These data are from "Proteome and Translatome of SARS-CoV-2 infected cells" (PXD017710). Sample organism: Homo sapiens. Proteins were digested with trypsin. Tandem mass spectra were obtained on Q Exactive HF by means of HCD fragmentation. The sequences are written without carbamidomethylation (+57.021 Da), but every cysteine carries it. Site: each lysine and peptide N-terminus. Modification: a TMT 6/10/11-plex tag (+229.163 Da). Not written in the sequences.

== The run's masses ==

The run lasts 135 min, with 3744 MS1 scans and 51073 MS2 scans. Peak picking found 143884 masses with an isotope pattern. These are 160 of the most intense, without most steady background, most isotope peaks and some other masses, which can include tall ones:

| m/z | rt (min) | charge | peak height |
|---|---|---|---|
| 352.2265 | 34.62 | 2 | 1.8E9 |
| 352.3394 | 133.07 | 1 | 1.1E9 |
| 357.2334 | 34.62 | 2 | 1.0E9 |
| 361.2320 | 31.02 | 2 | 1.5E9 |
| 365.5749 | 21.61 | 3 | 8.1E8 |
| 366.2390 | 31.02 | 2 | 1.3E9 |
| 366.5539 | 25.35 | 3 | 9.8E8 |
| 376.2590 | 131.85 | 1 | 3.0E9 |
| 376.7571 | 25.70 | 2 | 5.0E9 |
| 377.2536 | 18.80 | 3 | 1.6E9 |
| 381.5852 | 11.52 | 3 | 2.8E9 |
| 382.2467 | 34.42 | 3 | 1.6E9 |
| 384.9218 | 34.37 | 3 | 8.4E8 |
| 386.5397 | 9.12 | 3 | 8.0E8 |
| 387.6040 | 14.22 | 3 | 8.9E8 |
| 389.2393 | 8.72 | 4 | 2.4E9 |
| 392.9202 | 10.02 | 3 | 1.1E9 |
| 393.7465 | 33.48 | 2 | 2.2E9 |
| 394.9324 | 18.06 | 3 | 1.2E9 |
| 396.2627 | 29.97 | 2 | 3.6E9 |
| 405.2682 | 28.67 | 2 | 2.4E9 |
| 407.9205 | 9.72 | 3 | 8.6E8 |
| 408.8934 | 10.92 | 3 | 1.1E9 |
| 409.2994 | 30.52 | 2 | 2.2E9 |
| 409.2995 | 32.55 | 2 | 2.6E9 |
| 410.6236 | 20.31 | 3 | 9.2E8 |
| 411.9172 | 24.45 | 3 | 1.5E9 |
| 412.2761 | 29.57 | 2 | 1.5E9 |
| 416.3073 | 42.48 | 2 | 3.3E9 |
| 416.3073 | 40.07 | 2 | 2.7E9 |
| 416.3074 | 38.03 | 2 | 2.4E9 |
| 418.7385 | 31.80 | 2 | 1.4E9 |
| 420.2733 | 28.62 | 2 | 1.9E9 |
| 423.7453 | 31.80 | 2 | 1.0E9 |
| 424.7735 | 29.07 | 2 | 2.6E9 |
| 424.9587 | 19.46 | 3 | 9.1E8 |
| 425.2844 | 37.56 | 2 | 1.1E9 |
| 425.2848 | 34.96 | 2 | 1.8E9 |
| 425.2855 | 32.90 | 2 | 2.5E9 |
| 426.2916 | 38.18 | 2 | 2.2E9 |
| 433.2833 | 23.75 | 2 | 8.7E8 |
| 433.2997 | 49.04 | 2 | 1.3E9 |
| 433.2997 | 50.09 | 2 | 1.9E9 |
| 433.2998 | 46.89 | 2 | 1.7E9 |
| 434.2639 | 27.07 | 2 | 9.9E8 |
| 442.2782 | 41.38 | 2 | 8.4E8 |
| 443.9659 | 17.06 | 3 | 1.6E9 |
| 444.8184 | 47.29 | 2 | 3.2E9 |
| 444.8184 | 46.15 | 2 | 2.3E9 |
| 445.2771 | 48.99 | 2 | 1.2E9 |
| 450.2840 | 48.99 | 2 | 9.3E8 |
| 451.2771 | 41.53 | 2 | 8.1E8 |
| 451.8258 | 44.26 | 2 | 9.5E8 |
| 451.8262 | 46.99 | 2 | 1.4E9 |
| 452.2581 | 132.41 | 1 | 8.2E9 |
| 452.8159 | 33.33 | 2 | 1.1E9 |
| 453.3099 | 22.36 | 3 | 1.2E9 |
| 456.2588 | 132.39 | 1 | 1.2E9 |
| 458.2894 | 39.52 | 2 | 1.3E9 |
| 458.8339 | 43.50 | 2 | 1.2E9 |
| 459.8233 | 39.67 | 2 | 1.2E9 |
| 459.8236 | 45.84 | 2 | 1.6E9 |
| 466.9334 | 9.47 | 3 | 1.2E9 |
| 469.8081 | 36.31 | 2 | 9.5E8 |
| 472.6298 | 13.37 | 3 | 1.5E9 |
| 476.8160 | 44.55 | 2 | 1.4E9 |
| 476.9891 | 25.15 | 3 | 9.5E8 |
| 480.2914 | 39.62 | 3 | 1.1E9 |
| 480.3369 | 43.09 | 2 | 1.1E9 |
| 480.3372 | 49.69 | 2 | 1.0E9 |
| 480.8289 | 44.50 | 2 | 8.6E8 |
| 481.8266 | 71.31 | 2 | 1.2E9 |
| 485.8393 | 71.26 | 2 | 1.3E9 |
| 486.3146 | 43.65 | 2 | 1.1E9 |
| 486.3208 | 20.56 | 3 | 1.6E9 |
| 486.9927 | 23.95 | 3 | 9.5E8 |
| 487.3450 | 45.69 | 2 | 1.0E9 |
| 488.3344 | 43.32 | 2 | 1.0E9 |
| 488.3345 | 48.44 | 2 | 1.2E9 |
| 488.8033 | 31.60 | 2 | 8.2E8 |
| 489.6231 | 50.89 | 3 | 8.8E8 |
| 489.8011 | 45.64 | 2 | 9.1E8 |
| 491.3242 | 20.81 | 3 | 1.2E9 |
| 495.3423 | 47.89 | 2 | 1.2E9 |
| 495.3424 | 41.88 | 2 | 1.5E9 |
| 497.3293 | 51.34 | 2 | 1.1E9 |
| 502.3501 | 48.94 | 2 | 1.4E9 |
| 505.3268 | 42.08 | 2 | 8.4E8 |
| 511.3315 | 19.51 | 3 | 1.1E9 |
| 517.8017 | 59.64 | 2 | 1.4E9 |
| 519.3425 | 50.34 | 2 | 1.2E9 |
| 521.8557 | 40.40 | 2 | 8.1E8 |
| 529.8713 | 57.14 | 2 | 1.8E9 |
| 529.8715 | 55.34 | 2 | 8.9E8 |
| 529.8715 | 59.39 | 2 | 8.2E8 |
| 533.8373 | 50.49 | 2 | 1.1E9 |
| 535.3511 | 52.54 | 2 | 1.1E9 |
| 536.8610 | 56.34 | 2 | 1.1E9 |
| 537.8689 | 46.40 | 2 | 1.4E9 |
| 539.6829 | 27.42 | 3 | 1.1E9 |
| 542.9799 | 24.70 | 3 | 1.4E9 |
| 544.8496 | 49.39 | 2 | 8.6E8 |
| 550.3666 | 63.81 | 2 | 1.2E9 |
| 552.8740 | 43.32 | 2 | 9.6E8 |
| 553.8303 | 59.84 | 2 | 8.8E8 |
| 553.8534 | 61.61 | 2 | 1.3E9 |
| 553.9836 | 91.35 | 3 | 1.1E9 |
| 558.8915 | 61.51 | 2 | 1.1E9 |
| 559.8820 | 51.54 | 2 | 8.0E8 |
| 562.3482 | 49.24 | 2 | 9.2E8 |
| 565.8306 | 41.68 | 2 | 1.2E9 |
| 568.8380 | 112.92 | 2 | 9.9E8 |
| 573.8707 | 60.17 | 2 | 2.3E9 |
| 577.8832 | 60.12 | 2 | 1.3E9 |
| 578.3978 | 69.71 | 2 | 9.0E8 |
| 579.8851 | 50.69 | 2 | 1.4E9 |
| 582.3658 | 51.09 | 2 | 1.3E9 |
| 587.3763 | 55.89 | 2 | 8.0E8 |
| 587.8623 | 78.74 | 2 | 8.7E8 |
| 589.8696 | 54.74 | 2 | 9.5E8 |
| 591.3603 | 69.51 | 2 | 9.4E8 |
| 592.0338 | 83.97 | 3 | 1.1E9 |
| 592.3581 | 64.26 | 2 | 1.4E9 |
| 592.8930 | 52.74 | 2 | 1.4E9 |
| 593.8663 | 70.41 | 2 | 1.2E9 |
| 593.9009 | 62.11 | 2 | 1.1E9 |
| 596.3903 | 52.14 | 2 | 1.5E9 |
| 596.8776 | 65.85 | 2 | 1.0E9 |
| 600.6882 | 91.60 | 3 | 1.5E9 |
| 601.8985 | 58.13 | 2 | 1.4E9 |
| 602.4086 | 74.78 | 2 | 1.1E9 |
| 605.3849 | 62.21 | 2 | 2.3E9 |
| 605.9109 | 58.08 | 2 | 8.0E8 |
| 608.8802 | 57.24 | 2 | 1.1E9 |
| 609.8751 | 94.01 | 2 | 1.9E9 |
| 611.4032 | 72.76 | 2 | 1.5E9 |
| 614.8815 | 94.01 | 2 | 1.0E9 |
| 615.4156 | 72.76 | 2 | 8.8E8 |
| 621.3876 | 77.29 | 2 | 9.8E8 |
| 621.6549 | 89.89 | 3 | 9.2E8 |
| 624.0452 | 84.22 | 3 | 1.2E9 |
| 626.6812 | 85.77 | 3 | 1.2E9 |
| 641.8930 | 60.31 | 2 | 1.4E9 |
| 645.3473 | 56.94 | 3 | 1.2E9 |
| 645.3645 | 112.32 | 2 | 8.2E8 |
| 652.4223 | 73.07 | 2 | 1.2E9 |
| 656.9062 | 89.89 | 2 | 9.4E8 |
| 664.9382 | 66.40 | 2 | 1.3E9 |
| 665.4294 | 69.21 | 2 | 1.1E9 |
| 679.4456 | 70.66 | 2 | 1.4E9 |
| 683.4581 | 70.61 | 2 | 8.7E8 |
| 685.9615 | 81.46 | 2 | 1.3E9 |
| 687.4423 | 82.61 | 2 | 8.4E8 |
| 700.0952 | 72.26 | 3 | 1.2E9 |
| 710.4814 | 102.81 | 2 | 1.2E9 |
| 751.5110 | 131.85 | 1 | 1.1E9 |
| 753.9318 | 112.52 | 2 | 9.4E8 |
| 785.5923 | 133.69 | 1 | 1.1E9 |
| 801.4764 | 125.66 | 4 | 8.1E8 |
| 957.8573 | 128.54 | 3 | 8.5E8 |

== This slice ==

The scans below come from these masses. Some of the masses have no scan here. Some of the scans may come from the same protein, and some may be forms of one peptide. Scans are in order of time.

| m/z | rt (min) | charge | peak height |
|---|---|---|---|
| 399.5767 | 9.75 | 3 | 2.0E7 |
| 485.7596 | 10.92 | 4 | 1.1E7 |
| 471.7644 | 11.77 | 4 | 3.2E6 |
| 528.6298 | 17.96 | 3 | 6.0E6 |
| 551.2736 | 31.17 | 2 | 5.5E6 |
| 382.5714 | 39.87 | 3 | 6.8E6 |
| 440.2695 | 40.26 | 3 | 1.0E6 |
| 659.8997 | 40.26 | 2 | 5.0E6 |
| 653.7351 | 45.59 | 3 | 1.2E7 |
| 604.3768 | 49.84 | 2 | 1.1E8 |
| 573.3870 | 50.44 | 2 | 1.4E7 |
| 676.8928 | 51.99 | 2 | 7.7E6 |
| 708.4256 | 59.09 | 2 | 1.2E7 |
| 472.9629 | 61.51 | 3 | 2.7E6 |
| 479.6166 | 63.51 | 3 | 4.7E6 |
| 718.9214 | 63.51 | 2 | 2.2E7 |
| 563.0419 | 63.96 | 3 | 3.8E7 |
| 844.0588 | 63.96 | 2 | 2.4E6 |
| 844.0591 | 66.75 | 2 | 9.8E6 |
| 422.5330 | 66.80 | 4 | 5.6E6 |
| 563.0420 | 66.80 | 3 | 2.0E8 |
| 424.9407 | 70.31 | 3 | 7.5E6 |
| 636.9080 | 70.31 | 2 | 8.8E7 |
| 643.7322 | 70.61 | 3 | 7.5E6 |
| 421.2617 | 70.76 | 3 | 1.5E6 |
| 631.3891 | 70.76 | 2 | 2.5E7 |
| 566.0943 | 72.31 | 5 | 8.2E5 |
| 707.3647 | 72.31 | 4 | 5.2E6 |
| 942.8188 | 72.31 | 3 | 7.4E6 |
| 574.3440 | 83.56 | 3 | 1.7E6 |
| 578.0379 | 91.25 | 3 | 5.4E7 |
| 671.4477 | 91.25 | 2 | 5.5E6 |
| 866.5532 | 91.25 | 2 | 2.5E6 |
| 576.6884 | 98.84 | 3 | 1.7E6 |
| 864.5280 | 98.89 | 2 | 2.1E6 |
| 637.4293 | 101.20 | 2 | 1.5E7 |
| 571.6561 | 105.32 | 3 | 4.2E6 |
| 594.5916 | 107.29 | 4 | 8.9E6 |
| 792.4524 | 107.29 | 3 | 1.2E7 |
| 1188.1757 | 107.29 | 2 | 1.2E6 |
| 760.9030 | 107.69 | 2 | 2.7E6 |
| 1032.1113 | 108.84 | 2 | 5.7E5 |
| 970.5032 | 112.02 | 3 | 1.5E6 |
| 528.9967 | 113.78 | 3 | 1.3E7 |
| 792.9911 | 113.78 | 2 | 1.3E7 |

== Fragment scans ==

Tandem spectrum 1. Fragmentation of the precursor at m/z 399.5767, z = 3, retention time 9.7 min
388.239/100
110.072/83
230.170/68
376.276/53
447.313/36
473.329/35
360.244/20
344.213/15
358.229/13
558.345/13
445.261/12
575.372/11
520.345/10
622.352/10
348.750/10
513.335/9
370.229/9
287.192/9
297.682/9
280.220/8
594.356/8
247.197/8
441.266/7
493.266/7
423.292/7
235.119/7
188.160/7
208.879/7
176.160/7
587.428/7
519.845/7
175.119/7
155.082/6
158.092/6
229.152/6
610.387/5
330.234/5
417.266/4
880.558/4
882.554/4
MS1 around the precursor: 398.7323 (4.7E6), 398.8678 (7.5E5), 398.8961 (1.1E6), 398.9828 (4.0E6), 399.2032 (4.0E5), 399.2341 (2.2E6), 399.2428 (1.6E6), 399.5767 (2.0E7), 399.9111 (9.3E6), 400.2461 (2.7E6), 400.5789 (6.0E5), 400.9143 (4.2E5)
Peak annotations:
376.276: y1
447.313: y2
575.372: y3
287.192: b1
388.239: b2
622.352: b4
558.345: y3-NH3
370.229: b2-H2O
360.244: a2
594.356: a4
235.119: internal-PH
110.072: imm. H
230.170: intact tag
Likeliest peptide: GTPHQAK (confidence 0.99)

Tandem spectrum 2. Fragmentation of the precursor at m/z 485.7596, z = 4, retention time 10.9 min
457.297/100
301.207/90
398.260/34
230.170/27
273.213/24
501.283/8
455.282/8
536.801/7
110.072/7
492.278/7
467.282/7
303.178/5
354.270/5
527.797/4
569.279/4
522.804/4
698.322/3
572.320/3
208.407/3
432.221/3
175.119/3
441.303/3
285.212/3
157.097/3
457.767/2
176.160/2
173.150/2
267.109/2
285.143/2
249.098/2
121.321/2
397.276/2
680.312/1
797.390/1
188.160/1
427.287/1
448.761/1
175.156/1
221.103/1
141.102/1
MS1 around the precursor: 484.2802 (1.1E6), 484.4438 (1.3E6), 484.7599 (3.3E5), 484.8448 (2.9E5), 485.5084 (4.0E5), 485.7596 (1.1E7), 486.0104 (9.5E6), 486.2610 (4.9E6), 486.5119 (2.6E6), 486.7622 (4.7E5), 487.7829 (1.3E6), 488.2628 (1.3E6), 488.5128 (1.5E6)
Peak annotations:
175.119: y1
303.178: y2
432.221: y3
569.279: y4
285.143: y4++
698.322: y5
797.390: y6
457.767: b7++
501.283: b8++
536.801: b9++
572.320: b10++
680.312: y5-H2O
448.761: b7-H2O++
492.278: b8-H2O++
527.797: b9-H2O++
110.072: imm. H
230.170: intact tag
Likeliest peptide: RPASVSSSAAVEHEQR (confidence 0.99)

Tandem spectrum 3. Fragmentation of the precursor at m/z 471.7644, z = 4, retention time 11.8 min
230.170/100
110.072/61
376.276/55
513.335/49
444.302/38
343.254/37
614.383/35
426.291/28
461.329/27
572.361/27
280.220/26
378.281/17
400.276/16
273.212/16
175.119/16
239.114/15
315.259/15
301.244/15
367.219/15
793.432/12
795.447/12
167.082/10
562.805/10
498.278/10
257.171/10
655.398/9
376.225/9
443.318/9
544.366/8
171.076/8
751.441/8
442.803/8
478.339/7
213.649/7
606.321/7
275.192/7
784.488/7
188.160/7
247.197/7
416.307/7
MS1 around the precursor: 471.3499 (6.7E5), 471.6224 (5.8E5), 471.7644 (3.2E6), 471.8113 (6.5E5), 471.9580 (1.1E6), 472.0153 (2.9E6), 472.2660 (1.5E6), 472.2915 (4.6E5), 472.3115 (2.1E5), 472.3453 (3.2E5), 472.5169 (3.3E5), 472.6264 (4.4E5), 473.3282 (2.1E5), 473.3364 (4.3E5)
Peak annotations:
376.276: y1
513.335: y2
257.171: y2++
614.383: y3
751.441: y4
376.225: y4++
562.805: y8++
606.321: y9++
343.254: b1
444.302: b2
572.361: b3
367.219: y4-H2O++
426.291: b2-H2O
655.398: b4-H2O
315.259: a1
416.307: a2
544.366: a3
239.114: internal-TH
110.072: imm. H
230.170: intact tag
Likeliest peptide: LTQTSGQSTHTHK (confidence 0.99)

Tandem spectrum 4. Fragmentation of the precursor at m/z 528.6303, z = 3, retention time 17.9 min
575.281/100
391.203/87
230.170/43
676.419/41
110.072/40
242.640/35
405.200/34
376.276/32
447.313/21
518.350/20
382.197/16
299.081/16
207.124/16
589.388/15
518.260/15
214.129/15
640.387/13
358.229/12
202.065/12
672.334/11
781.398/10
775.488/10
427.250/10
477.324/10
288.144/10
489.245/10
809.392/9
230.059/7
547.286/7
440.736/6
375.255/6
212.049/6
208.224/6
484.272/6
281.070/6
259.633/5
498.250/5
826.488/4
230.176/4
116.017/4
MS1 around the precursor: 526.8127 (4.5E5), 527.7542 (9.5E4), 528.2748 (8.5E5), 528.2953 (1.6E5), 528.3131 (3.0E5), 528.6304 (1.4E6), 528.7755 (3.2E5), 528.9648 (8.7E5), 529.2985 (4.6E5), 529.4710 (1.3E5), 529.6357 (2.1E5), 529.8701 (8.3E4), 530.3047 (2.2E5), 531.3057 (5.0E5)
Peak annotations:
376.276: y1
447.313: y2
518.350: y3
589.388: y4
676.419: y5
775.488: y6
358.229: b1
518.260: b2
575.281: b3
672.334: b4
809.392: b5
405.200: b5++
498.250: b7++
489.245: b7-H2O++
547.286: a3
781.398: a5
110.072: imm. H
230.170: intact tag
Likeliest peptide: QCGPHVSAAAK (confidence 0.99)

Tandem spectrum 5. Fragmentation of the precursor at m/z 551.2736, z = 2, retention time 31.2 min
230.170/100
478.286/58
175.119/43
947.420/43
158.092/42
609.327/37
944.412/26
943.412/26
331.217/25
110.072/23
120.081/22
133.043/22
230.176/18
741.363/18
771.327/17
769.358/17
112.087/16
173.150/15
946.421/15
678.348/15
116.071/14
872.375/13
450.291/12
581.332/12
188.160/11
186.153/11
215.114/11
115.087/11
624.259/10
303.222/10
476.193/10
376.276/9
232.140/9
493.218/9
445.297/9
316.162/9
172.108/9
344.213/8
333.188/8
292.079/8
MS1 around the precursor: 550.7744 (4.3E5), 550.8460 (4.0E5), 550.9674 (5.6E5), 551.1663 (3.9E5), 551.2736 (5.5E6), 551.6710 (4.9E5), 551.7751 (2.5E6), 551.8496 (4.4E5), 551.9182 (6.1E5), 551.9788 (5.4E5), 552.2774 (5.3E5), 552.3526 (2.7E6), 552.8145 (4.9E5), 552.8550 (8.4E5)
Peak annotations:
175.119: y1
232.140: y2
333.188: y3
493.218: y4
624.259: y5
771.327: y6
331.217: b1
478.286: b2
609.327: b3
769.358: b4
158.092: y1-NH3
215.114: y2-NH3
316.162: y3-NH3
476.193: y4-NH3
303.222: a1
450.291: a2
581.332: a3
741.363: a4
292.079: internal-MC
112.087: imm. R-NH3
120.081: imm. F
133.043: imm. C(cam)
230.170: intact tag
Likeliest peptide: TFMCTGR (confidence 0.99)

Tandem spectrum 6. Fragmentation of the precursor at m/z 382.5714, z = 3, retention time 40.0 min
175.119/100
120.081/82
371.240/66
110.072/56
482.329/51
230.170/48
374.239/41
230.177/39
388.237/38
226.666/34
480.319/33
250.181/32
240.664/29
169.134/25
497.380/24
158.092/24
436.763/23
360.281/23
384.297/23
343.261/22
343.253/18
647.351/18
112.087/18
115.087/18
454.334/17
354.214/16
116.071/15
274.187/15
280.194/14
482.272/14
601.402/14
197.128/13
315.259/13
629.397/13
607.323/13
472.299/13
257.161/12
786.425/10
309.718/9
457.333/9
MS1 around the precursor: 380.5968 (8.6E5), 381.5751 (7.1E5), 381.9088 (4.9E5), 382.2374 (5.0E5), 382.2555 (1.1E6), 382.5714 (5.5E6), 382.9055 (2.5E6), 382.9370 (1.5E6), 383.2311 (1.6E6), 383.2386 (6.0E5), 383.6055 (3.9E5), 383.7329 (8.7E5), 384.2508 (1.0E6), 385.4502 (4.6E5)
Peak annotations:
175.119: y1
274.187: y2
371.240: y3
647.351: y5
343.253: b1
250.181: b2++
388.237: b4++
436.763: b5++
158.092: y1-NH3
257.161: y2-NH3
354.214: y3-NH3
482.272: y4-H2O
786.425: y6-NH3
482.329: b2-NH3
629.397: b3-NH3
315.259: a1
169.134: internal-PV-CO
197.128: internal-PV
112.087: imm. R-NH3
120.081: imm. F
230.170: intact tag
Likeliest peptide: LRFEPVR (confidence 0.99)

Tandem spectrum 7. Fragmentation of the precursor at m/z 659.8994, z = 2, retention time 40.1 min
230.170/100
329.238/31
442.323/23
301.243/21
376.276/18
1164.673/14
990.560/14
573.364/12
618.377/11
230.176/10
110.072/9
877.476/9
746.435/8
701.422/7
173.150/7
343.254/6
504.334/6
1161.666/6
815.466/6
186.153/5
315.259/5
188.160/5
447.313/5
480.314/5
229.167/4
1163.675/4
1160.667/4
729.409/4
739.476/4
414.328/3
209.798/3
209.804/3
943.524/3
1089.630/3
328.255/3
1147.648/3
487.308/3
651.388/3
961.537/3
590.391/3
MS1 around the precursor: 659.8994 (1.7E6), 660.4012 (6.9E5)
Peak annotations:
376.276: y1
504.334: y2
618.377: y3
746.435: y4
877.476: y5
990.560: y6
329.238: b1
442.323: b2
573.364: b3
701.422: b4
815.466: b5
943.524: b6
487.308: y2-NH3
729.409: y4-NH3
301.243: a1
414.328: a2
651.388: prec-NH3++
230.170: intact tag
Likeliest peptide: VLMQNQK (confidence 0.99)

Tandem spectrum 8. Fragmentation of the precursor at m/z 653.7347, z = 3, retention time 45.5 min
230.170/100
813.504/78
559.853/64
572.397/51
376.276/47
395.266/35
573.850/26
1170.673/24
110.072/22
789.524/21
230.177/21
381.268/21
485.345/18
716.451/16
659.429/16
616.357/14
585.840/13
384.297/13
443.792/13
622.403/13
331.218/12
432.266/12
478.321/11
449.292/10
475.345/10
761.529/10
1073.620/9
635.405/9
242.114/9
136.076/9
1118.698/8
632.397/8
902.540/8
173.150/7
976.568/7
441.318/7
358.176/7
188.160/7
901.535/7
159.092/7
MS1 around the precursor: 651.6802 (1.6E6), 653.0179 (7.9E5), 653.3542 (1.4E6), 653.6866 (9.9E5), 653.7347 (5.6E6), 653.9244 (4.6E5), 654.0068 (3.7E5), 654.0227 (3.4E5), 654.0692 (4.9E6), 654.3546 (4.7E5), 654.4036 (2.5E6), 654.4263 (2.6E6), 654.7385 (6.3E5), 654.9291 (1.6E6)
Peak annotations:
376.276: y1
475.345: y2
572.397: y3
659.429: y4
716.451: y5
813.504: y6
976.568: y7
1073.620: y8
1170.673: y9
585.840: y9++
331.218: b1
432.266: b2
789.524: b3
395.266: b3++
443.792: b4++
573.850: b6++
761.529: a3
242.114: internal-PGS
358.176: internal-PPY
136.076: imm. Y
230.170: intact tag
Likeliest peptide: TTKPPYPGSPVK (confidence 0.99)

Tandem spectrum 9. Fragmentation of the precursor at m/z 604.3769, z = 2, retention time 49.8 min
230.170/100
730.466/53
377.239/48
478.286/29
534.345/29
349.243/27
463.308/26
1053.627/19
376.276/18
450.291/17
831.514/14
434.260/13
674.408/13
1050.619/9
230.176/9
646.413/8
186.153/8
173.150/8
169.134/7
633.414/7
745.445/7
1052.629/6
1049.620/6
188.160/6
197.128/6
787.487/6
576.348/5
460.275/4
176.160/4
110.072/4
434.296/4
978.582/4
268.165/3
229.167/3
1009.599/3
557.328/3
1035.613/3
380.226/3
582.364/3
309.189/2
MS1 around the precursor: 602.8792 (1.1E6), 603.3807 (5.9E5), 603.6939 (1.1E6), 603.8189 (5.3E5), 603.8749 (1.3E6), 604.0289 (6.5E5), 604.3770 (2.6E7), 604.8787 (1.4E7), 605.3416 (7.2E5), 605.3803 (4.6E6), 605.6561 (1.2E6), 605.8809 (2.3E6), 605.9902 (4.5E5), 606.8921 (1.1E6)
Peak annotations:
376.276: y1
463.308: y2
534.345: y3
633.414: y4
730.466: y5
831.514: y6
377.239: b1
478.286: b2
674.408: b4
745.445: b5
460.275: b2-H2O
557.328: b3-H2O
349.243: a1
450.291: a2
646.413: a4
169.134: internal-PV-CO
197.128: internal-PV
268.165: internal-PVA
230.170: intact tag
Likeliest peptide: FTPVASK (confidence 0.99)

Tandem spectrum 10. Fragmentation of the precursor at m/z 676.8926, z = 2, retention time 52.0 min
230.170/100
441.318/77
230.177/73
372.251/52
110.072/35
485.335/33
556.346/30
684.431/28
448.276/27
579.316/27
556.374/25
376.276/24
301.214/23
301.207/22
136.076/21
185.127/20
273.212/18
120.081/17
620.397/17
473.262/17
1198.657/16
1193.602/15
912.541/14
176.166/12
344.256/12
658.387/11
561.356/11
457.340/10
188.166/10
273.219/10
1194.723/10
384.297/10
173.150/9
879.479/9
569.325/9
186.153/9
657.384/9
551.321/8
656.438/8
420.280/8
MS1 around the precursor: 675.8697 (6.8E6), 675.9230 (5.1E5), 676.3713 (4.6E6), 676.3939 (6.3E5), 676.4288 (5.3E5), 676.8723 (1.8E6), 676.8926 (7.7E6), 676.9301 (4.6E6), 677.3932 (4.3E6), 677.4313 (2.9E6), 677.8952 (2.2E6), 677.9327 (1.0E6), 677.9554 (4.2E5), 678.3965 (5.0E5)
Peak annotations:
376.276: y1
561.356: y3
301.207: b1
448.276: b2
579.316: b3
657.384: y4-H2O
273.212: a1
420.280: a2
551.321: a3
120.081: imm. F
230.170: intact tag
Likeliest peptide: AFMVNGQK (confidence 0.95)

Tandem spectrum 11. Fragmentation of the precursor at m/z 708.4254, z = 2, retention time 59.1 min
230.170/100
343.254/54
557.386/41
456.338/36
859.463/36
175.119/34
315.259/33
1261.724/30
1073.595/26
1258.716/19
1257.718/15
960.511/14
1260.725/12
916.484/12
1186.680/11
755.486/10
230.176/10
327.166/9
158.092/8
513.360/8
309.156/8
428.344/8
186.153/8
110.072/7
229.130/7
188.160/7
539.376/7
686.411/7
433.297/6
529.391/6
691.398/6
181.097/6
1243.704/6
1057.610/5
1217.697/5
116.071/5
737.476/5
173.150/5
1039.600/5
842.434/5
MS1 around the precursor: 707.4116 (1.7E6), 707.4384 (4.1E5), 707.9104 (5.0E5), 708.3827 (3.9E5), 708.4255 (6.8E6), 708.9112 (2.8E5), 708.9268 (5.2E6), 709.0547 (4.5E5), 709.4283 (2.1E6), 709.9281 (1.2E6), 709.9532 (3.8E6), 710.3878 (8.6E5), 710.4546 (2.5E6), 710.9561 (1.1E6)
Peak annotations:
175.119: y1
859.463: y8
960.511: y9
1073.595: y10
343.254: b1
456.338: b2
557.386: b3
755.486: b5
1057.610: b8
158.092: y1-NH3
229.130: y2-NH3
842.434: y8-NH3
539.376: b3-H2O
737.476: b5-H2O
1039.600: b8-H2O
315.259: a1
428.344: a2
529.391: a3
309.156: internal-PTQ-H2O
327.166: internal-PTQ
230.170: intact tag
Likeliest peptide: LLTPTQSSLAR (confidence 0.99)

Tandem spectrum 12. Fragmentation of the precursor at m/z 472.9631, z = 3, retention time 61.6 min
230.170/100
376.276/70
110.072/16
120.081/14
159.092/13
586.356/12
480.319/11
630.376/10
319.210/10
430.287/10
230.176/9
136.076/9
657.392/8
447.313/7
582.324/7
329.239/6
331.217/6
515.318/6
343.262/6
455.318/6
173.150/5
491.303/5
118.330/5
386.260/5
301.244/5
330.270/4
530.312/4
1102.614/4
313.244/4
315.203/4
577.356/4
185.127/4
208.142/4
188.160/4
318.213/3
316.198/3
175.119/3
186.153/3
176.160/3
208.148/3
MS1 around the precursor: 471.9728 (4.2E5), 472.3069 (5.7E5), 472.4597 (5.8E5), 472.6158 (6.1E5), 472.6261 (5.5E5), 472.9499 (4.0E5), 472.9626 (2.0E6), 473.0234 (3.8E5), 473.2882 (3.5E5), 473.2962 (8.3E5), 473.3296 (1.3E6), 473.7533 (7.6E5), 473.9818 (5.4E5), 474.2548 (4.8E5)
Peak annotations:
376.276: y1
491.303: y2
329.239: b1
515.318: b2
586.356: b3
657.392: b4
630.376: y3-NH3
315.203: y3-H2O++
301.244: a1
159.092: imm. W
230.170: intact tag
Likeliest peptide: VWAAIRDK (confidence 0.99)

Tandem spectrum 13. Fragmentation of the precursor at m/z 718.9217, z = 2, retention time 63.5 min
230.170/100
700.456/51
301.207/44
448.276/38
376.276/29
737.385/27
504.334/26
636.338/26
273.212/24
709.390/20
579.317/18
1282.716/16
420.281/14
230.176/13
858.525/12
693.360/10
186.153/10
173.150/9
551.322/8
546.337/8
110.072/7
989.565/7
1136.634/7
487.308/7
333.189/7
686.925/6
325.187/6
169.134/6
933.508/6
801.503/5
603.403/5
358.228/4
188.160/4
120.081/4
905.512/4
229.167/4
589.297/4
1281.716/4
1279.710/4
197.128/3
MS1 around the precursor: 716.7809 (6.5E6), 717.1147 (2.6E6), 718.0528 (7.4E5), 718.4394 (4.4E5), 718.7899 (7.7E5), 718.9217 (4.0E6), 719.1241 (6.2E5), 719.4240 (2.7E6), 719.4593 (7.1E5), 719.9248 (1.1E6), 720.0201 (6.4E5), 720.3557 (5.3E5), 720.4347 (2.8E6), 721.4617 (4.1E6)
Peak annotations:
376.276: y1
504.334: y2
603.403: y3
700.456: y4
801.503: y5
858.525: y6
989.565: y7
1136.634: y8
301.207: b1
448.276: b2
579.317: b3
636.338: b4
737.385: b5
933.508: b7
487.308: y2-NH3
273.212: a1
420.281: a2
551.322: a3
709.390: a5
905.512: a7
169.134: internal-PV-CO
197.128: internal-PV
325.187: internal-PVQ
120.081: imm. F
230.170: intact tag
Likeliest peptide: AFMGTPVQK (confidence 0.99)

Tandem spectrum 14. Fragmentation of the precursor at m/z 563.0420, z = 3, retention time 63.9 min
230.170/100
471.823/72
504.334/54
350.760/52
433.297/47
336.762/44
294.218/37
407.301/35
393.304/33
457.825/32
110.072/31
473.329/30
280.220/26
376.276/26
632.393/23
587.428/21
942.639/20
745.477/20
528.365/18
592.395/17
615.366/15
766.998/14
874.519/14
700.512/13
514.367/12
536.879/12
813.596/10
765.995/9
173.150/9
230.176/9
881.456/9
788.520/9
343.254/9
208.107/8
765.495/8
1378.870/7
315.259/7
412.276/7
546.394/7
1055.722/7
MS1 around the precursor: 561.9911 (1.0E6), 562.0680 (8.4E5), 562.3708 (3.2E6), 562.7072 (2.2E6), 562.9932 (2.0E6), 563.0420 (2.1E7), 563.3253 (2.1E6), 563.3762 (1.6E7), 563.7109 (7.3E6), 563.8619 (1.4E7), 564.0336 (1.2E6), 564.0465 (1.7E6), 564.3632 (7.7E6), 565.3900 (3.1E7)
Peak annotations:
376.276: y1
433.297: y2
504.334: y3
632.393: y4
745.477: y5
874.519: y6
587.428: b1
294.218: b1++
700.512: b2
350.760: b2++
813.596: b3
407.301: b3++
942.639: b4
471.823: b4++
1055.722: b5
528.365: b5++
592.395: b6++
615.366: y4-NH3
230.170: intact tag
Likeliest peptide: KLIELQAGK (confidence 0.99)

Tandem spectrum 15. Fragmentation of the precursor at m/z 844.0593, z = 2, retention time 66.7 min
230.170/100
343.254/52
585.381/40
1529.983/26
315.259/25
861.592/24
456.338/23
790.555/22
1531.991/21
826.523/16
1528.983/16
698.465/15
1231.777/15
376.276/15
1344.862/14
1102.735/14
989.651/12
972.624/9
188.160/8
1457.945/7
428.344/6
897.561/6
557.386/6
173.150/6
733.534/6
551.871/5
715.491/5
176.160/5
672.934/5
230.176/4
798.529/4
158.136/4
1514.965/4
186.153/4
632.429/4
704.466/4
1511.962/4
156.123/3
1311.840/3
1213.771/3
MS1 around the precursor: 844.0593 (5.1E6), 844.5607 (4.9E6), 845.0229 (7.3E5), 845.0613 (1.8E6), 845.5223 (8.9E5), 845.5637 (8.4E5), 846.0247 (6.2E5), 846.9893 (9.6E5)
Peak annotations:
376.276: y1
733.534: y2
790.555: y3
861.592: y4
989.651: y5
1102.735: y6
551.871: y6++
1231.777: y7
1344.862: y8
672.934: y8++
343.254: b1
456.338: b2
585.381: b3
698.465: b4
826.523: b5
897.561: b6
1311.840: b8
972.624: y5-NH3
1213.771: y7-H2O
315.259: a1
428.344: a2
557.386: a3
798.529: a5
230.170: intact tag
Likeliest peptide: LIELQAGKK (confidence 0.99)

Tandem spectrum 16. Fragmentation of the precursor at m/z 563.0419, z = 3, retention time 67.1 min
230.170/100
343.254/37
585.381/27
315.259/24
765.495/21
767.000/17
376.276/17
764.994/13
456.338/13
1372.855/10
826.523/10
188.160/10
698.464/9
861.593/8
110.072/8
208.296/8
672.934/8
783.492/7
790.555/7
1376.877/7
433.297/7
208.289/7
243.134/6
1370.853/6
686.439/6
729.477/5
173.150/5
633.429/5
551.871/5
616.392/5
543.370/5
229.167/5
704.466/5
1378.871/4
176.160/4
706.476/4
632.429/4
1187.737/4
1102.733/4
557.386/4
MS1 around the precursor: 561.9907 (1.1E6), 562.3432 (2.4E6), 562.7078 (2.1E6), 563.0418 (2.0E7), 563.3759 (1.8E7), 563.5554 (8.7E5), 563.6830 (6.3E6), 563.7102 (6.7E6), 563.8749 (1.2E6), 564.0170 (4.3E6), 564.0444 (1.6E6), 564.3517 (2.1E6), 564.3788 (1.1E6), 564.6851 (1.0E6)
The same neutral mass as scan 15, in a different charge state and at about the same time. Shared peaks include scan 15's b4, b5, y1, y3, y4, y6, y6++ and y8++.
Peak annotations:
376.276: y1
790.555: y3
861.593: y4
1102.733: y6
551.871: y6++
616.392: y7++
672.934: y8++
343.254: b1
456.338: b2
585.381: b3
698.464: b4
826.523: b5
315.259: a1
557.386: a3
230.170: intact tag
Likeliest peptide: LIELQAGKK (confidence 0.99)

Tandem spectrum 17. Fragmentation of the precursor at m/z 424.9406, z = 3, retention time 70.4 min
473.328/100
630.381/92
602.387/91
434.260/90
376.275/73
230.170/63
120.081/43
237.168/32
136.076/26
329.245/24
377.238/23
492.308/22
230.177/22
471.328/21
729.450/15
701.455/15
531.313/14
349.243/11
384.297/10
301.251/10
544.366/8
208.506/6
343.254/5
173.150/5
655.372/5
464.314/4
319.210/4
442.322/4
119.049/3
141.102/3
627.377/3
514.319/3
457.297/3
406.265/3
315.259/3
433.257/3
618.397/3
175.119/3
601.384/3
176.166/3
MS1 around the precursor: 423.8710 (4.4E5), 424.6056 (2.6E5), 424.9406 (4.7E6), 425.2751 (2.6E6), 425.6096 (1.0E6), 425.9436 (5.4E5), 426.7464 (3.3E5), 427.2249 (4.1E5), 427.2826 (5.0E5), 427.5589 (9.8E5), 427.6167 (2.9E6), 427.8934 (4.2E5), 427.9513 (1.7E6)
Peak annotations:
376.275: y1
473.328: y2
237.168: y2++
544.366: y3
377.238: b1
434.260: b2
531.313: b3
630.381: b4
729.450: b5
349.243: a1
406.265: a2
602.387: a4
701.455: a5
120.081: imm. F
230.170: intact tag
Likeliest peptide: FGPVVAPK (confidence 0.99)

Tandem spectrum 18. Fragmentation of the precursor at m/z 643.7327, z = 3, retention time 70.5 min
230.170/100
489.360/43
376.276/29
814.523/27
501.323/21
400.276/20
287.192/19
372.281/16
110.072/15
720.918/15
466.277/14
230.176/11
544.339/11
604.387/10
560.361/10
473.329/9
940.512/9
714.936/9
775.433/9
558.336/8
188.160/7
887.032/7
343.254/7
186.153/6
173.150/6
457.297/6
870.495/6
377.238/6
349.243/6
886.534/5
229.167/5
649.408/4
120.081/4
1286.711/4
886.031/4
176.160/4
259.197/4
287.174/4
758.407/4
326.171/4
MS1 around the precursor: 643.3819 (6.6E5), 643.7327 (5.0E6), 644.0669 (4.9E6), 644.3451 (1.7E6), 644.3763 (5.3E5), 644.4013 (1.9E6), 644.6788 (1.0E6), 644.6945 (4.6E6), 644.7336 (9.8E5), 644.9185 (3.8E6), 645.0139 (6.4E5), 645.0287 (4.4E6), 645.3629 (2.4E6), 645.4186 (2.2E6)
Peak annotations:
376.276: y1
489.360: y2
604.387: y3
814.523: y5
714.936: y8++
287.192: b1
400.276: b2
501.323: b3
758.407: b5
558.336: b6++
720.918: b9++
259.197: a1
372.281: a2
473.329: a3
326.171: internal-PID
940.512: internal-PCKPID
230.170: intact tag
Likeliest peptide: GITPCKPIDIK (confidence 0.99)

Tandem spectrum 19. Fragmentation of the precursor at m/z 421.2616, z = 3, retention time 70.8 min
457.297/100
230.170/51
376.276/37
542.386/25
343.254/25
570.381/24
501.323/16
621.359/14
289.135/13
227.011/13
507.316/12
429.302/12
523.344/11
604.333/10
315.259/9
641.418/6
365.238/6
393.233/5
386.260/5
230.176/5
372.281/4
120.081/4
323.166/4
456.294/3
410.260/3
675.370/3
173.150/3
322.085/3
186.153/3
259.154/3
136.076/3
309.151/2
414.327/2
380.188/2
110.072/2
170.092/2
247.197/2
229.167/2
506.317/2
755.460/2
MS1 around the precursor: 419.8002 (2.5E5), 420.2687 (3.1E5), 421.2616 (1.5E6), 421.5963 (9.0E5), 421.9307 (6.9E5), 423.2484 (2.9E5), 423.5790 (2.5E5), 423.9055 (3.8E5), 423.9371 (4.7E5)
Peak annotations:
376.276: y1
507.316: y2
621.359: y3
343.254: b1
457.297: b2
570.381: b3
641.418: b4
755.460: b5
604.333: y3-NH3
675.370: y4-NH3
315.259: a1
429.302: a2
542.386: a3
230.170: intact tag
Likeliest peptide: LNIANMK (confidence 0.99)

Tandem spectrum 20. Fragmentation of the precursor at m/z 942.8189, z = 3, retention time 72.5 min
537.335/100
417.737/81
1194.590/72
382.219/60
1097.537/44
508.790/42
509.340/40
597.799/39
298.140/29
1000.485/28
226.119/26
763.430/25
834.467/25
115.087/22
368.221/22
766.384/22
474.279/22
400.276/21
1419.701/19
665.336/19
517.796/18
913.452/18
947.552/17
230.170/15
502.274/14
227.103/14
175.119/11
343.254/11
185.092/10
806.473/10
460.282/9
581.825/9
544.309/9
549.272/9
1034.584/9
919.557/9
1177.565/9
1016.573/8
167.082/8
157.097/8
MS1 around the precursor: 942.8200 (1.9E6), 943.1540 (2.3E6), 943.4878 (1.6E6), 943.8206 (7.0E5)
Peak annotations:
175.119: y1
502.274: y4
665.336: y5
766.384: y6
913.452: y7
1000.485: y8
1097.537: y9
549.272: y9++
1194.590: y10
597.799: y10++
1419.701: y12
343.254: b1
400.276: b2
537.335: b3
763.430: b5
382.219: b5++
834.467: b6
417.737: b6++
947.552: b7
474.279: b7++
1034.584: b8
517.796: b8++
581.825: b10++
1177.565: y10-NH3
1016.573: b8-H2O
508.790: b8-H2O++
544.309: b9-H2O++
509.340: a3
806.473: a6
919.557: a7
157.097: internal-SP-CO
167.082: internal-SP-H2O
185.092: internal-SP
226.119: internal-PQ
227.103: internal-PE
298.140: internal-PEA
230.170: intact tag
Likeliest peptide: LGHPEALSAGTGSPQPPSFTYAQQR (confidence 0.99)

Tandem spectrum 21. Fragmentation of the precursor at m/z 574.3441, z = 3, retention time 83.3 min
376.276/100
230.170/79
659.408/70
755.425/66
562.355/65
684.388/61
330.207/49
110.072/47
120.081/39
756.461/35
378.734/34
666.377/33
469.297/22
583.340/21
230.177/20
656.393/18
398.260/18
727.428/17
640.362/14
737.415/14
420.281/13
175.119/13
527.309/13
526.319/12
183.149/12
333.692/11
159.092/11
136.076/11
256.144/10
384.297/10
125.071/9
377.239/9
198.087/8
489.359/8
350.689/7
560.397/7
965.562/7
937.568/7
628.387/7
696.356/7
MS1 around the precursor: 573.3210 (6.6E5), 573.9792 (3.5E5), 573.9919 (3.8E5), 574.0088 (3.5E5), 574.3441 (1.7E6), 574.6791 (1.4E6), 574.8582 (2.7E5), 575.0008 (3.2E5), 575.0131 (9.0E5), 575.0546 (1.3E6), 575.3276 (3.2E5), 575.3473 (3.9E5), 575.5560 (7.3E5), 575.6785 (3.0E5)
Peak annotations:
376.276: y1
562.355: y2
659.408: y3
330.207: y3++
756.461: y4
378.734: y4++
398.260: b2
469.297: b3
526.319: b4
583.340: b5
684.388: b6
755.425: b7
965.562: b9
666.377: b6-H2O
737.415: b7-H2O
656.393: a6
727.428: a7
937.568: a9
159.092: imm. W
230.170: intact tag
Likeliest peptide: PAAGGTAPLPPWK (confidence 0.99)

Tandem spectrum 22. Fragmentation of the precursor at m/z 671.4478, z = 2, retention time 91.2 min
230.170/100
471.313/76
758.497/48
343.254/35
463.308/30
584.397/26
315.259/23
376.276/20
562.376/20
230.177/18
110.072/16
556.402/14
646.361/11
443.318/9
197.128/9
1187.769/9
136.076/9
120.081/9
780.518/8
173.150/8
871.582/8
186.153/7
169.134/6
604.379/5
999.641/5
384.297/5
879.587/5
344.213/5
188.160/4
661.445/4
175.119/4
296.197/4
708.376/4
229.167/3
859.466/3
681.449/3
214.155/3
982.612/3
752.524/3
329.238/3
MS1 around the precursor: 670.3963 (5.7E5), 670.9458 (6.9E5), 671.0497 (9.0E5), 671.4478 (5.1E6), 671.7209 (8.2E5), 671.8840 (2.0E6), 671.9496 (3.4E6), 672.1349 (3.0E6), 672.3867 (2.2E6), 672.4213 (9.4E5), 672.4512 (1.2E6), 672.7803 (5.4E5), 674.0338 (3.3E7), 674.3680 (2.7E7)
Peak annotations:
376.276: y1
463.308: y2
562.376: y3
661.445: y4
758.497: y5
871.582: y6
999.641: y7
343.254: b1
471.313: b2
584.397: b3
681.449: b4
780.518: b5
879.587: b6
982.612: y7-NH3
315.259: a1
443.318: a2
556.402: a3
752.524: a5
169.134: internal-PV-CO
197.128: internal-PV
296.197: internal-PVV
230.170: intact tag
Likeliest peptide: IQLPVVSK (confidence 0.99)

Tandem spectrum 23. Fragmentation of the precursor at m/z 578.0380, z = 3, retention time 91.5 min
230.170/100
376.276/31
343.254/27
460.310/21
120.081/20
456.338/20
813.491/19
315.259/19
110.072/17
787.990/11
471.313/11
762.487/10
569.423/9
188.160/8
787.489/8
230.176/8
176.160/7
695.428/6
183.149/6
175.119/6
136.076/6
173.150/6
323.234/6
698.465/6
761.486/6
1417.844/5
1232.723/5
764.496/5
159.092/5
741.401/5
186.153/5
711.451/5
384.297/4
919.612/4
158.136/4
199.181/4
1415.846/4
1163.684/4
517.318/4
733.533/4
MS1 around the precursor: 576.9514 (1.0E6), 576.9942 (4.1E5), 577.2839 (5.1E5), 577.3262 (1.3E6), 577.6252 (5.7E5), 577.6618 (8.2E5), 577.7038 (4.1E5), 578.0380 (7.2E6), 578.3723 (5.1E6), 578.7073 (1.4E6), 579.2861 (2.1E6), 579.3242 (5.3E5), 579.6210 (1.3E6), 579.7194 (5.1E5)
Peak annotations:
376.276: y1
733.533: y2
919.612: y3
460.310: y3++
1163.684: y5
695.428: y7++
343.254: b1
456.338: b2
569.423: b3
698.465: b4
813.491: b5
315.259: a1
159.092: imm. W
230.170: intact tag
Likeliest peptide: ILIEDWKK (confidence 0.99)

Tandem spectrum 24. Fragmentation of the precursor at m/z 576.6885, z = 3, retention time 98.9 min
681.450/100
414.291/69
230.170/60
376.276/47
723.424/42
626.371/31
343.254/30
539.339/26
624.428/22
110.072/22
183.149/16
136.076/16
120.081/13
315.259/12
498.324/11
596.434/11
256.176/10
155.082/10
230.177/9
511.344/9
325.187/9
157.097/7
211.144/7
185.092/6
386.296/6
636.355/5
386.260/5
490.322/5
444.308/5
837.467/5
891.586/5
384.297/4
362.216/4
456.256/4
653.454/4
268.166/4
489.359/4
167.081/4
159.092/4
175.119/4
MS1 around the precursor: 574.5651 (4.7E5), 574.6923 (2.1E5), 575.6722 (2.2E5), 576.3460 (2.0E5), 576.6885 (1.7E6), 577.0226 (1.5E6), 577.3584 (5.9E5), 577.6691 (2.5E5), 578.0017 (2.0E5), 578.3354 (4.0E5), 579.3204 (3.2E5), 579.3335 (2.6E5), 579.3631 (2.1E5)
Peak annotations:
376.276: y1
539.339: y2
626.371: y3
723.424: y4
362.216: y4++
837.467: y5
343.254: b1
414.291: b2
511.344: b3
624.428: b4
681.450: b5
891.586: b7
315.259: a1
386.296: a2
596.434: a4
653.454: a5
155.082: internal-GP
157.097: internal-PS-CO
167.081: internal-PS-H2O
183.149: internal-PL-CO
185.092: internal-PS
211.144: internal-PL
268.166: internal-PLG
325.187: internal-PLN
136.076: imm. Y
230.170: intact tag
Likeliest peptide: LAPLGPLNPSYK (confidence 0.99)

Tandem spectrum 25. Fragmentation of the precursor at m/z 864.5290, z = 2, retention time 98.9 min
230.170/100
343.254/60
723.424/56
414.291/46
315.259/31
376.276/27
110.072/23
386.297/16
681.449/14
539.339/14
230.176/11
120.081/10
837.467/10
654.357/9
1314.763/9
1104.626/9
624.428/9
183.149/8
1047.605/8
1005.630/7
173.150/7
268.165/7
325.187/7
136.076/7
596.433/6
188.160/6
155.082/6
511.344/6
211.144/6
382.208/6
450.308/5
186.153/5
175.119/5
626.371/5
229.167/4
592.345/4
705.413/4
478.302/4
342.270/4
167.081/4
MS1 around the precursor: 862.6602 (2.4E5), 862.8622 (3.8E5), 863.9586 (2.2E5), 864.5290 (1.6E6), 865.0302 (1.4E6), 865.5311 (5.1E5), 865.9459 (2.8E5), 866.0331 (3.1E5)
Same neutral mass as scan 24, in a different charge state and at about the same time. The peaks in common include scan 24's b3, b4, b5, y1, y2, y3, y4 and y5.
Peak annotations:
376.276: y1
539.339: y2
626.371: y3
723.424: y4
837.467: y5
1047.605: y7
1104.626: y8
1314.763: y10
343.254: b1
414.291: b2
511.344: b3
624.428: b4
681.449: b5
1005.630: b8
705.413: y4-H2O
315.259: a1
386.297: a2
596.433: a4
155.082: internal-GP
183.149: internal-PL-CO
211.144: internal-PL
268.165: internal-PLG
325.187: internal-PLN
382.208: internal-GPLN
478.302: internal-PLGPL
592.345: internal-PLGPLN
136.076: imm. Y
230.170: intact tag
Likeliest peptide: LAPLGPLNPSYK (confidence 0.99)

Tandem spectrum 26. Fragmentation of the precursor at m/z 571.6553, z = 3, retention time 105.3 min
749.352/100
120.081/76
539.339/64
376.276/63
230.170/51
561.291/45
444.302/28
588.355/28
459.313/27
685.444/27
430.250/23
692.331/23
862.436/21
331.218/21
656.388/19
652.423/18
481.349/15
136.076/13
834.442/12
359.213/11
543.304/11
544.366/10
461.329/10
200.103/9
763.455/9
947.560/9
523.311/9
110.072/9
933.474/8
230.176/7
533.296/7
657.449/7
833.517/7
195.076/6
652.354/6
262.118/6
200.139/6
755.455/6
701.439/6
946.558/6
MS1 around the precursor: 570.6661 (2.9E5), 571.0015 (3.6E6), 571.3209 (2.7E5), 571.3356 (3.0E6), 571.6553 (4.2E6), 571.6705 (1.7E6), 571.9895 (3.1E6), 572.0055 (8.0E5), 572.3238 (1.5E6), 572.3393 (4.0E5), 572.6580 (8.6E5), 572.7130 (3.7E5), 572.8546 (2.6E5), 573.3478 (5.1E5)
Peak annotations:
376.276: y1
539.339: y2
652.423: y3
359.213: b1
430.250: b2
561.291: b3
692.331: b4
749.352: b5
862.436: b6
933.474: b7
763.455: y4-NH3
331.218: a1
533.296: a3
834.442: a6
200.103: internal-AQ
136.076: imm. Y
230.170: intact tag
Likeliest peptide: EAMMGLAQLYK (confidence 0.50) or EAMMGLAQIYK (confidence 0.50)

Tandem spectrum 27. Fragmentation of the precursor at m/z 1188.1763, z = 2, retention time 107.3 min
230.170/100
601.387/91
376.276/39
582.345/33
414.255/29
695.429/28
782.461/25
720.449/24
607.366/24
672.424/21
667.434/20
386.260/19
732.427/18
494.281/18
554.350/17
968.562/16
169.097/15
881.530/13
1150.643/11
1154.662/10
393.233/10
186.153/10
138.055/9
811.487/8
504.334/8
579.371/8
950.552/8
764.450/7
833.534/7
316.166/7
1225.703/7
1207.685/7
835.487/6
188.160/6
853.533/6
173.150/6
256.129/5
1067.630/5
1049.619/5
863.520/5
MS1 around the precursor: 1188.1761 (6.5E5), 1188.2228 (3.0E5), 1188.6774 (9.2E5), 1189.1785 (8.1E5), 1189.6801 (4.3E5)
Peak annotations:
376.276: y1
504.334: y2
601.387: y3
672.424: y4
835.487: y5
1150.643: y8
414.255: b2
582.345: b4
695.429: b5
782.461: b6
881.530: b7
968.562: b8
1067.630: b9
1154.662: b10
1225.703: b11
764.450: b6-H2O
863.520: b7-H2O
950.552: b8-H2O
1049.619: b9-H2O
1207.685: b11-H2O
386.260: a2
554.350: a4
667.434: a5
853.533: a7
169.097: internal-PA
256.129: internal-SPA
316.166: internal-PAF
230.170: intact tag
Likeliest peptide: PSPAISVSVSAPAFYAPQK (confidence 0.99)

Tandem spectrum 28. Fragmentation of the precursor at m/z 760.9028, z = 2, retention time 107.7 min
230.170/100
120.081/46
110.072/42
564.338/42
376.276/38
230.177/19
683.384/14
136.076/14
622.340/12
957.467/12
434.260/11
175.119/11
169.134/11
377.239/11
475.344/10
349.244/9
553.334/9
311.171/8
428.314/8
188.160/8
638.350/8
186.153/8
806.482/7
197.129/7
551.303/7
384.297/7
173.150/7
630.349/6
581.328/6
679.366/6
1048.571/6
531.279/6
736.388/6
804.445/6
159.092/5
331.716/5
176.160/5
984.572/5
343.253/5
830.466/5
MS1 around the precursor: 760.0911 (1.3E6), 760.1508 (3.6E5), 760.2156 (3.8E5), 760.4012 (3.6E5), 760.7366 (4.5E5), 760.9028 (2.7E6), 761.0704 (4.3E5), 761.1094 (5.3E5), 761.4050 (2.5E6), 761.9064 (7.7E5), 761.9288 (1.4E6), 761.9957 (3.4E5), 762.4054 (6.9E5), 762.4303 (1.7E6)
Peak annotations:
376.276: y1
564.338: y3
679.366: y4
736.388: y5
377.239: b1
434.260: b2
581.328: b3
638.350: b4
957.467: b7
349.244: a1
553.334: a3
120.081: imm. F
230.170: intact tag
Likeliest peptide: FGFGFGN(+0.98)GMK (confidence 0.99)

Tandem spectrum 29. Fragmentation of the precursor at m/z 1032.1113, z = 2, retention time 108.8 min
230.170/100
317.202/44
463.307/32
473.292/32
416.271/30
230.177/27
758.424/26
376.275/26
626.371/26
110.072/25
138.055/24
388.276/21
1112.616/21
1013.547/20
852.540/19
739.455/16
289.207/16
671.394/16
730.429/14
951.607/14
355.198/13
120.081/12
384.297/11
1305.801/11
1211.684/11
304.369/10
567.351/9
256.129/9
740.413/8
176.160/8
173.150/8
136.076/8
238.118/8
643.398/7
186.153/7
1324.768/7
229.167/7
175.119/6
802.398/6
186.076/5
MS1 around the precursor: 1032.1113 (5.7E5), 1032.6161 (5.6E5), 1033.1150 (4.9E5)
Peak annotations:
376.275: y1
463.307: y2
626.371: y3
739.455: y4
852.540: y5
951.607: y6
1305.801: y10
317.202: b1
416.271: b2
473.292: b3
671.394: b5
758.424: b6
1013.547: b9
1112.616: b10
1211.684: b11
1324.768: b12
740.413: b6-H2O
289.207: a1
388.276: a2
643.398: a5
730.429: a6
238.118: internal-GPT-H2O
256.129: internal-GPT
355.198: internal-VGPT
567.351: internal-PSAVVL
136.076: imm. Y
230.170: intact tag
Likeliest peptide: SVGPTSPSAVVLLYSK (confidence 0.99)

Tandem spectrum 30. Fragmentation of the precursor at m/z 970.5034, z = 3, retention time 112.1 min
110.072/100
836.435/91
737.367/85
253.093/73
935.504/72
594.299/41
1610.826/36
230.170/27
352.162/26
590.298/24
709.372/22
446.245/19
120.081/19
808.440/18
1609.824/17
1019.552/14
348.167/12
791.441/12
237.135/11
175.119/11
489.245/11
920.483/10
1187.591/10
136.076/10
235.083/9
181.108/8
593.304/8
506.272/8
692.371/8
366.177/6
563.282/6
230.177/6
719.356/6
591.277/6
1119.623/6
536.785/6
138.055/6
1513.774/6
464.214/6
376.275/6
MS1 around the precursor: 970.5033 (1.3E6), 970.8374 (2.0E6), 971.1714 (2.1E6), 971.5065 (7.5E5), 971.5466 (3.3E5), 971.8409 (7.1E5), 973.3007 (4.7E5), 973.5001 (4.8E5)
Peak annotations:
175.119: y1
506.272: y4
593.304: y5
692.371: y6
791.441: y7
920.483: y8
1019.552: y9
1609.824: y15
446.245: b2
590.298: b4
737.367: b5
836.435: b6
935.504: b7
536.785: b8++
1187.591: b9
594.299: b9++
489.245: y4-NH3
719.356: b5-H2O
709.372: a5
808.440: a6
237.135: internal-VH
253.093: internal-HD
352.162: internal-VHD
366.177: internal-HDI
591.277: internal-PSGSYV
110.072: imm. H
120.081: imm. F
136.076: imm. Y
230.170: intact tag
Likeliest peptide: TDGSFVVHDIPSGSYVVEVVSPAYR (confidence 0.99)

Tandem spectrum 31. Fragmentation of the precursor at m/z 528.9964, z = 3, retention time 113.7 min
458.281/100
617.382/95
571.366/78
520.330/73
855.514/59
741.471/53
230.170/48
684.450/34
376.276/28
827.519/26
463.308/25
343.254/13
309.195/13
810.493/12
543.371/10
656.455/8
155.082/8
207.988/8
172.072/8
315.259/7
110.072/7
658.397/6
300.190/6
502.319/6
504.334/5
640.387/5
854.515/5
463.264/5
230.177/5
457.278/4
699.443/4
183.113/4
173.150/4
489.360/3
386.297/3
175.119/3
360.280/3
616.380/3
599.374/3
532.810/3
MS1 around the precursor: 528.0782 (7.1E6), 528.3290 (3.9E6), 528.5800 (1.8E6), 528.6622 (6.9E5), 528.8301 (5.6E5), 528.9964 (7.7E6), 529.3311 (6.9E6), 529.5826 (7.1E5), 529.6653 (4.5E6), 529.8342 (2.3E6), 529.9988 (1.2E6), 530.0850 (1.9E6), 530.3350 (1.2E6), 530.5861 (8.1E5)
Peak annotations:
376.276: y1
463.308: y2
520.330: y3
617.382: y4
309.195: y4++
343.254: b1
458.281: b2
571.366: b3
684.450: b4
741.471: b5
855.514: b6
502.319: y3-H2O
599.374: y4-H2O
300.190: y4-H2O++
315.259: a1
543.371: a3
656.455: a4
827.519: a6
155.082: internal-PG
172.072: internal-GN
230.170: intact tag
Likeliest peptide: LDLLGNLPGSK (confidence 0.99)

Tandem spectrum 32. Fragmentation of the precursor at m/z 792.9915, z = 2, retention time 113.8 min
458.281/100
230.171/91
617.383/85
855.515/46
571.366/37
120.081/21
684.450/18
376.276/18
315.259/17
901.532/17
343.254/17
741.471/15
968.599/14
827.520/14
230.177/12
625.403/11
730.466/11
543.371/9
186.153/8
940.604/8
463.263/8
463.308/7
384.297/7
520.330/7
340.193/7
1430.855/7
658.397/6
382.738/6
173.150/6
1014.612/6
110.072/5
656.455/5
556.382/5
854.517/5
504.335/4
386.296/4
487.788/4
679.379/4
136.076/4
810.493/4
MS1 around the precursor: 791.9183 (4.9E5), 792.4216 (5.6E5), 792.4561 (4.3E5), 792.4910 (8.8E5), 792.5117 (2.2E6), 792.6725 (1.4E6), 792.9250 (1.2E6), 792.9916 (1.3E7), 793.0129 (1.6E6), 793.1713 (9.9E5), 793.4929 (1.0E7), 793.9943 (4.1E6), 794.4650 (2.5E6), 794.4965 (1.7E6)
The same neutral mass as scan 31, in a different charge state and at about the same time. Shared peaks include scan 31's b3, b4, b5, b6, y1, y2, y3 and y4.
Peak annotations:
376.276: y1
463.308: y2
520.330: y3
617.383: y4
730.466: y5
901.532: y7
1014.612: y8
343.254: b1
458.281: b2
571.366: b3
684.450: b4
741.471: b5
855.515: b6
968.599: b7
315.259: a1
543.371: a3
656.455: a4
827.520: a6
940.604: a7
230.171: intact tag
Likeliest peptide: LDLLGNLPGSK (confidence 0.99)

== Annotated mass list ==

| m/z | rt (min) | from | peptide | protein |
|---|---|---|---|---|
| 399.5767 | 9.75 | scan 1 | GTPHQAK | PDS5A |
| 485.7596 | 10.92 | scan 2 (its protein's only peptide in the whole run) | RPASVSSSAAVEHEQR | IRF2BP2 (rests on one peptide) |
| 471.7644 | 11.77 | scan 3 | LTQTSGQSTHTHK | MKI67 |
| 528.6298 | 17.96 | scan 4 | QCGPHVSAAAK | PCIF1 |
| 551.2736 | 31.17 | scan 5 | TFMCTGR | DHCR24 |
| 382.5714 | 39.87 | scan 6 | LRFEPVR | DHCR24 |
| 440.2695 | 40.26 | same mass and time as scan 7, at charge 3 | VLMQNQK | MKI67 |
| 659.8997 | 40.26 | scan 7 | VLMQNQK | MKI67 |
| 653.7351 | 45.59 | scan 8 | TTKPPYPGSPVK | MAP7D2 (or a close relative) |
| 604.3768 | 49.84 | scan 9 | FTPVASK | ZYX |
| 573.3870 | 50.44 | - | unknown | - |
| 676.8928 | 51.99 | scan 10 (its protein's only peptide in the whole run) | AFMVNGQK | PRC1 (rests on one peptide) |
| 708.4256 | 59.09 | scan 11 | LLTPTQSSLAR | MAP7D2 |
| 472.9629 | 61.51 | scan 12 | VWAAIRDK | PRKCSH |
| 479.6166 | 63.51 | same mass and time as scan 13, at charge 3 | AFMGTPVQK | MKI67 |
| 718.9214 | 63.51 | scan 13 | AFMGTPVQK | MKI67 |
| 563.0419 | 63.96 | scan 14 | KLIELQAGK | PRKCSH |
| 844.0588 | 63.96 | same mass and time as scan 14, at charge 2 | KLIELQAGK | PRKCSH |
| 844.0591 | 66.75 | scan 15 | LIELQAGKK | PRKCSH |
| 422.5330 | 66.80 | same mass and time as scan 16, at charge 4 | LIELQAGKK | PRKCSH |
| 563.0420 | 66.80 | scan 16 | LIELQAGKK | PRKCSH |
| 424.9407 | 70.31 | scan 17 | FGPVVAPK | ZYX |
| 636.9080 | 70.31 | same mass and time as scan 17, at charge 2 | FGPVVAPK | ZYX |
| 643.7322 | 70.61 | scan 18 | GITPCKPIDIK | GNPAT |
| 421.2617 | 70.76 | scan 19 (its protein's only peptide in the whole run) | LNIANMK | NECAP2 (rests on one peptide) |
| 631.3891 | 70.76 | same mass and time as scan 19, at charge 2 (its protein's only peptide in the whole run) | LNIANMK | NECAP2 (rests on one peptide) |
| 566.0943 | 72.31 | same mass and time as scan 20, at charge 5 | LGHPEALSAGTGSPQPPSFTYAQQR | ZYX |
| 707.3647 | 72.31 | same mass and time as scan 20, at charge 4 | LGHPEALSAGTGSPQPPSFTYAQQR | ZYX |
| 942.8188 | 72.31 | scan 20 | LGHPEALSAGTGSPQPPSFTYAQQR | ZYX |
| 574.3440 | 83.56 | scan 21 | PAAGGTAPLPPWK | ZYX |
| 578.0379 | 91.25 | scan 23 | ILIEDWKK | PRKCSH |
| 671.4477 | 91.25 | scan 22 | IQLPVVSK | MKI67 |
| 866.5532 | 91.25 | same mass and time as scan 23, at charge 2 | ILIEDWKK | PRKCSH |
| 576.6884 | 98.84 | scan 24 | LAPLGPLNPSYK | MAP7D2 (or a close relative) |
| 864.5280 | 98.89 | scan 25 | LAPLGPLNPSYK | MAP7D2 (or a close relative) |
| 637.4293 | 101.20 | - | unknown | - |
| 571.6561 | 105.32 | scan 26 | EAMMGLAQLYK (I or L uncertain) | PDS5A (or a close relative) |
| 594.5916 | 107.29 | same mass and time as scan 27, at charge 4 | PSPAISVSVSAPAFYAPQK | ZYX |
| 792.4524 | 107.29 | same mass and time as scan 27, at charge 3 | PSPAISVSVSAPAFYAPQK | ZYX |
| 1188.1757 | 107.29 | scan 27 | PSPAISVSVSAPAFYAPQK | ZYX |
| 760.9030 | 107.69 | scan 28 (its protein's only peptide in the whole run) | FGFGFGN(+0.98)GMK | AKAP8L (rests on one peptide) |
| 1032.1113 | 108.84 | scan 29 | SVGPTSPSAVVLLYSK | GNPAT |
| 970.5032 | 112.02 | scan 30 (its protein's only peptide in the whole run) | TDGSFVVHDIPSGSYVVEVVSPAYR | EMC7 (rests on one peptide) |
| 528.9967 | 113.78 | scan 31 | LDLLGNLPGSK | MKI67 |
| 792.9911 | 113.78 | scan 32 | LDLLGNLPGSK | MKI67 |

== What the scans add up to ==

- Scans 1 and 26: 2 peptides of Sister chromatid cohesion protein PDS5 homolog A (PDS5A, Q29RF7). These scans cover residues 417-427 and 731-737 of its 1337 residues. 1 of the peptides could also come from a close relative.
- Scans 3, 7, 13, 22, 31 and 32: 5 peptides of Proliferation marker protein Ki-67 (MKI67, P46013). These scans cover residues 39-46, 1189-1197, 1928-1938, 2622-2634 and 3181-3187 of its 3256 residues.
- Scans 5 and 6: 2 peptides of Delta(24)-sterol reductase (DHCR24, Q15392). These scans cover residues 88-94 and 240-246 of its 516 residues.
- Scans 8, 11, 24 and 25: 3 peptides of Isoform 2 of MAP7 domain-containing protein 2 (MAP7D2, Q96T17-2). These scans cover residues 215-225, 247-258 and 348-359 of its 773 residues. 2 of the peptides could also come from a close relative.
- Scans 9, 17, 20, 21 and 27: 5 peptides of Zyxin (ZYX, Q15942). These scans cover residues 6-24, 26-33, 189-201, 273-279 and 296-320 of its 572 residues.
- Scans 12, 14, 15, 16 and 23: 4 peptides of Glucosidase 2 subunit beta (PRKCSH, P14314). These scans cover residues 143-150, 158-167 and 272-279 of its 528 residues.
- Scans 18 and 29: 2 peptides of Dihydroxyacetone phosphate acyltransferase (GNPAT, O15228). These scans cover residues 12-27 and 62-72 of its 680 residues.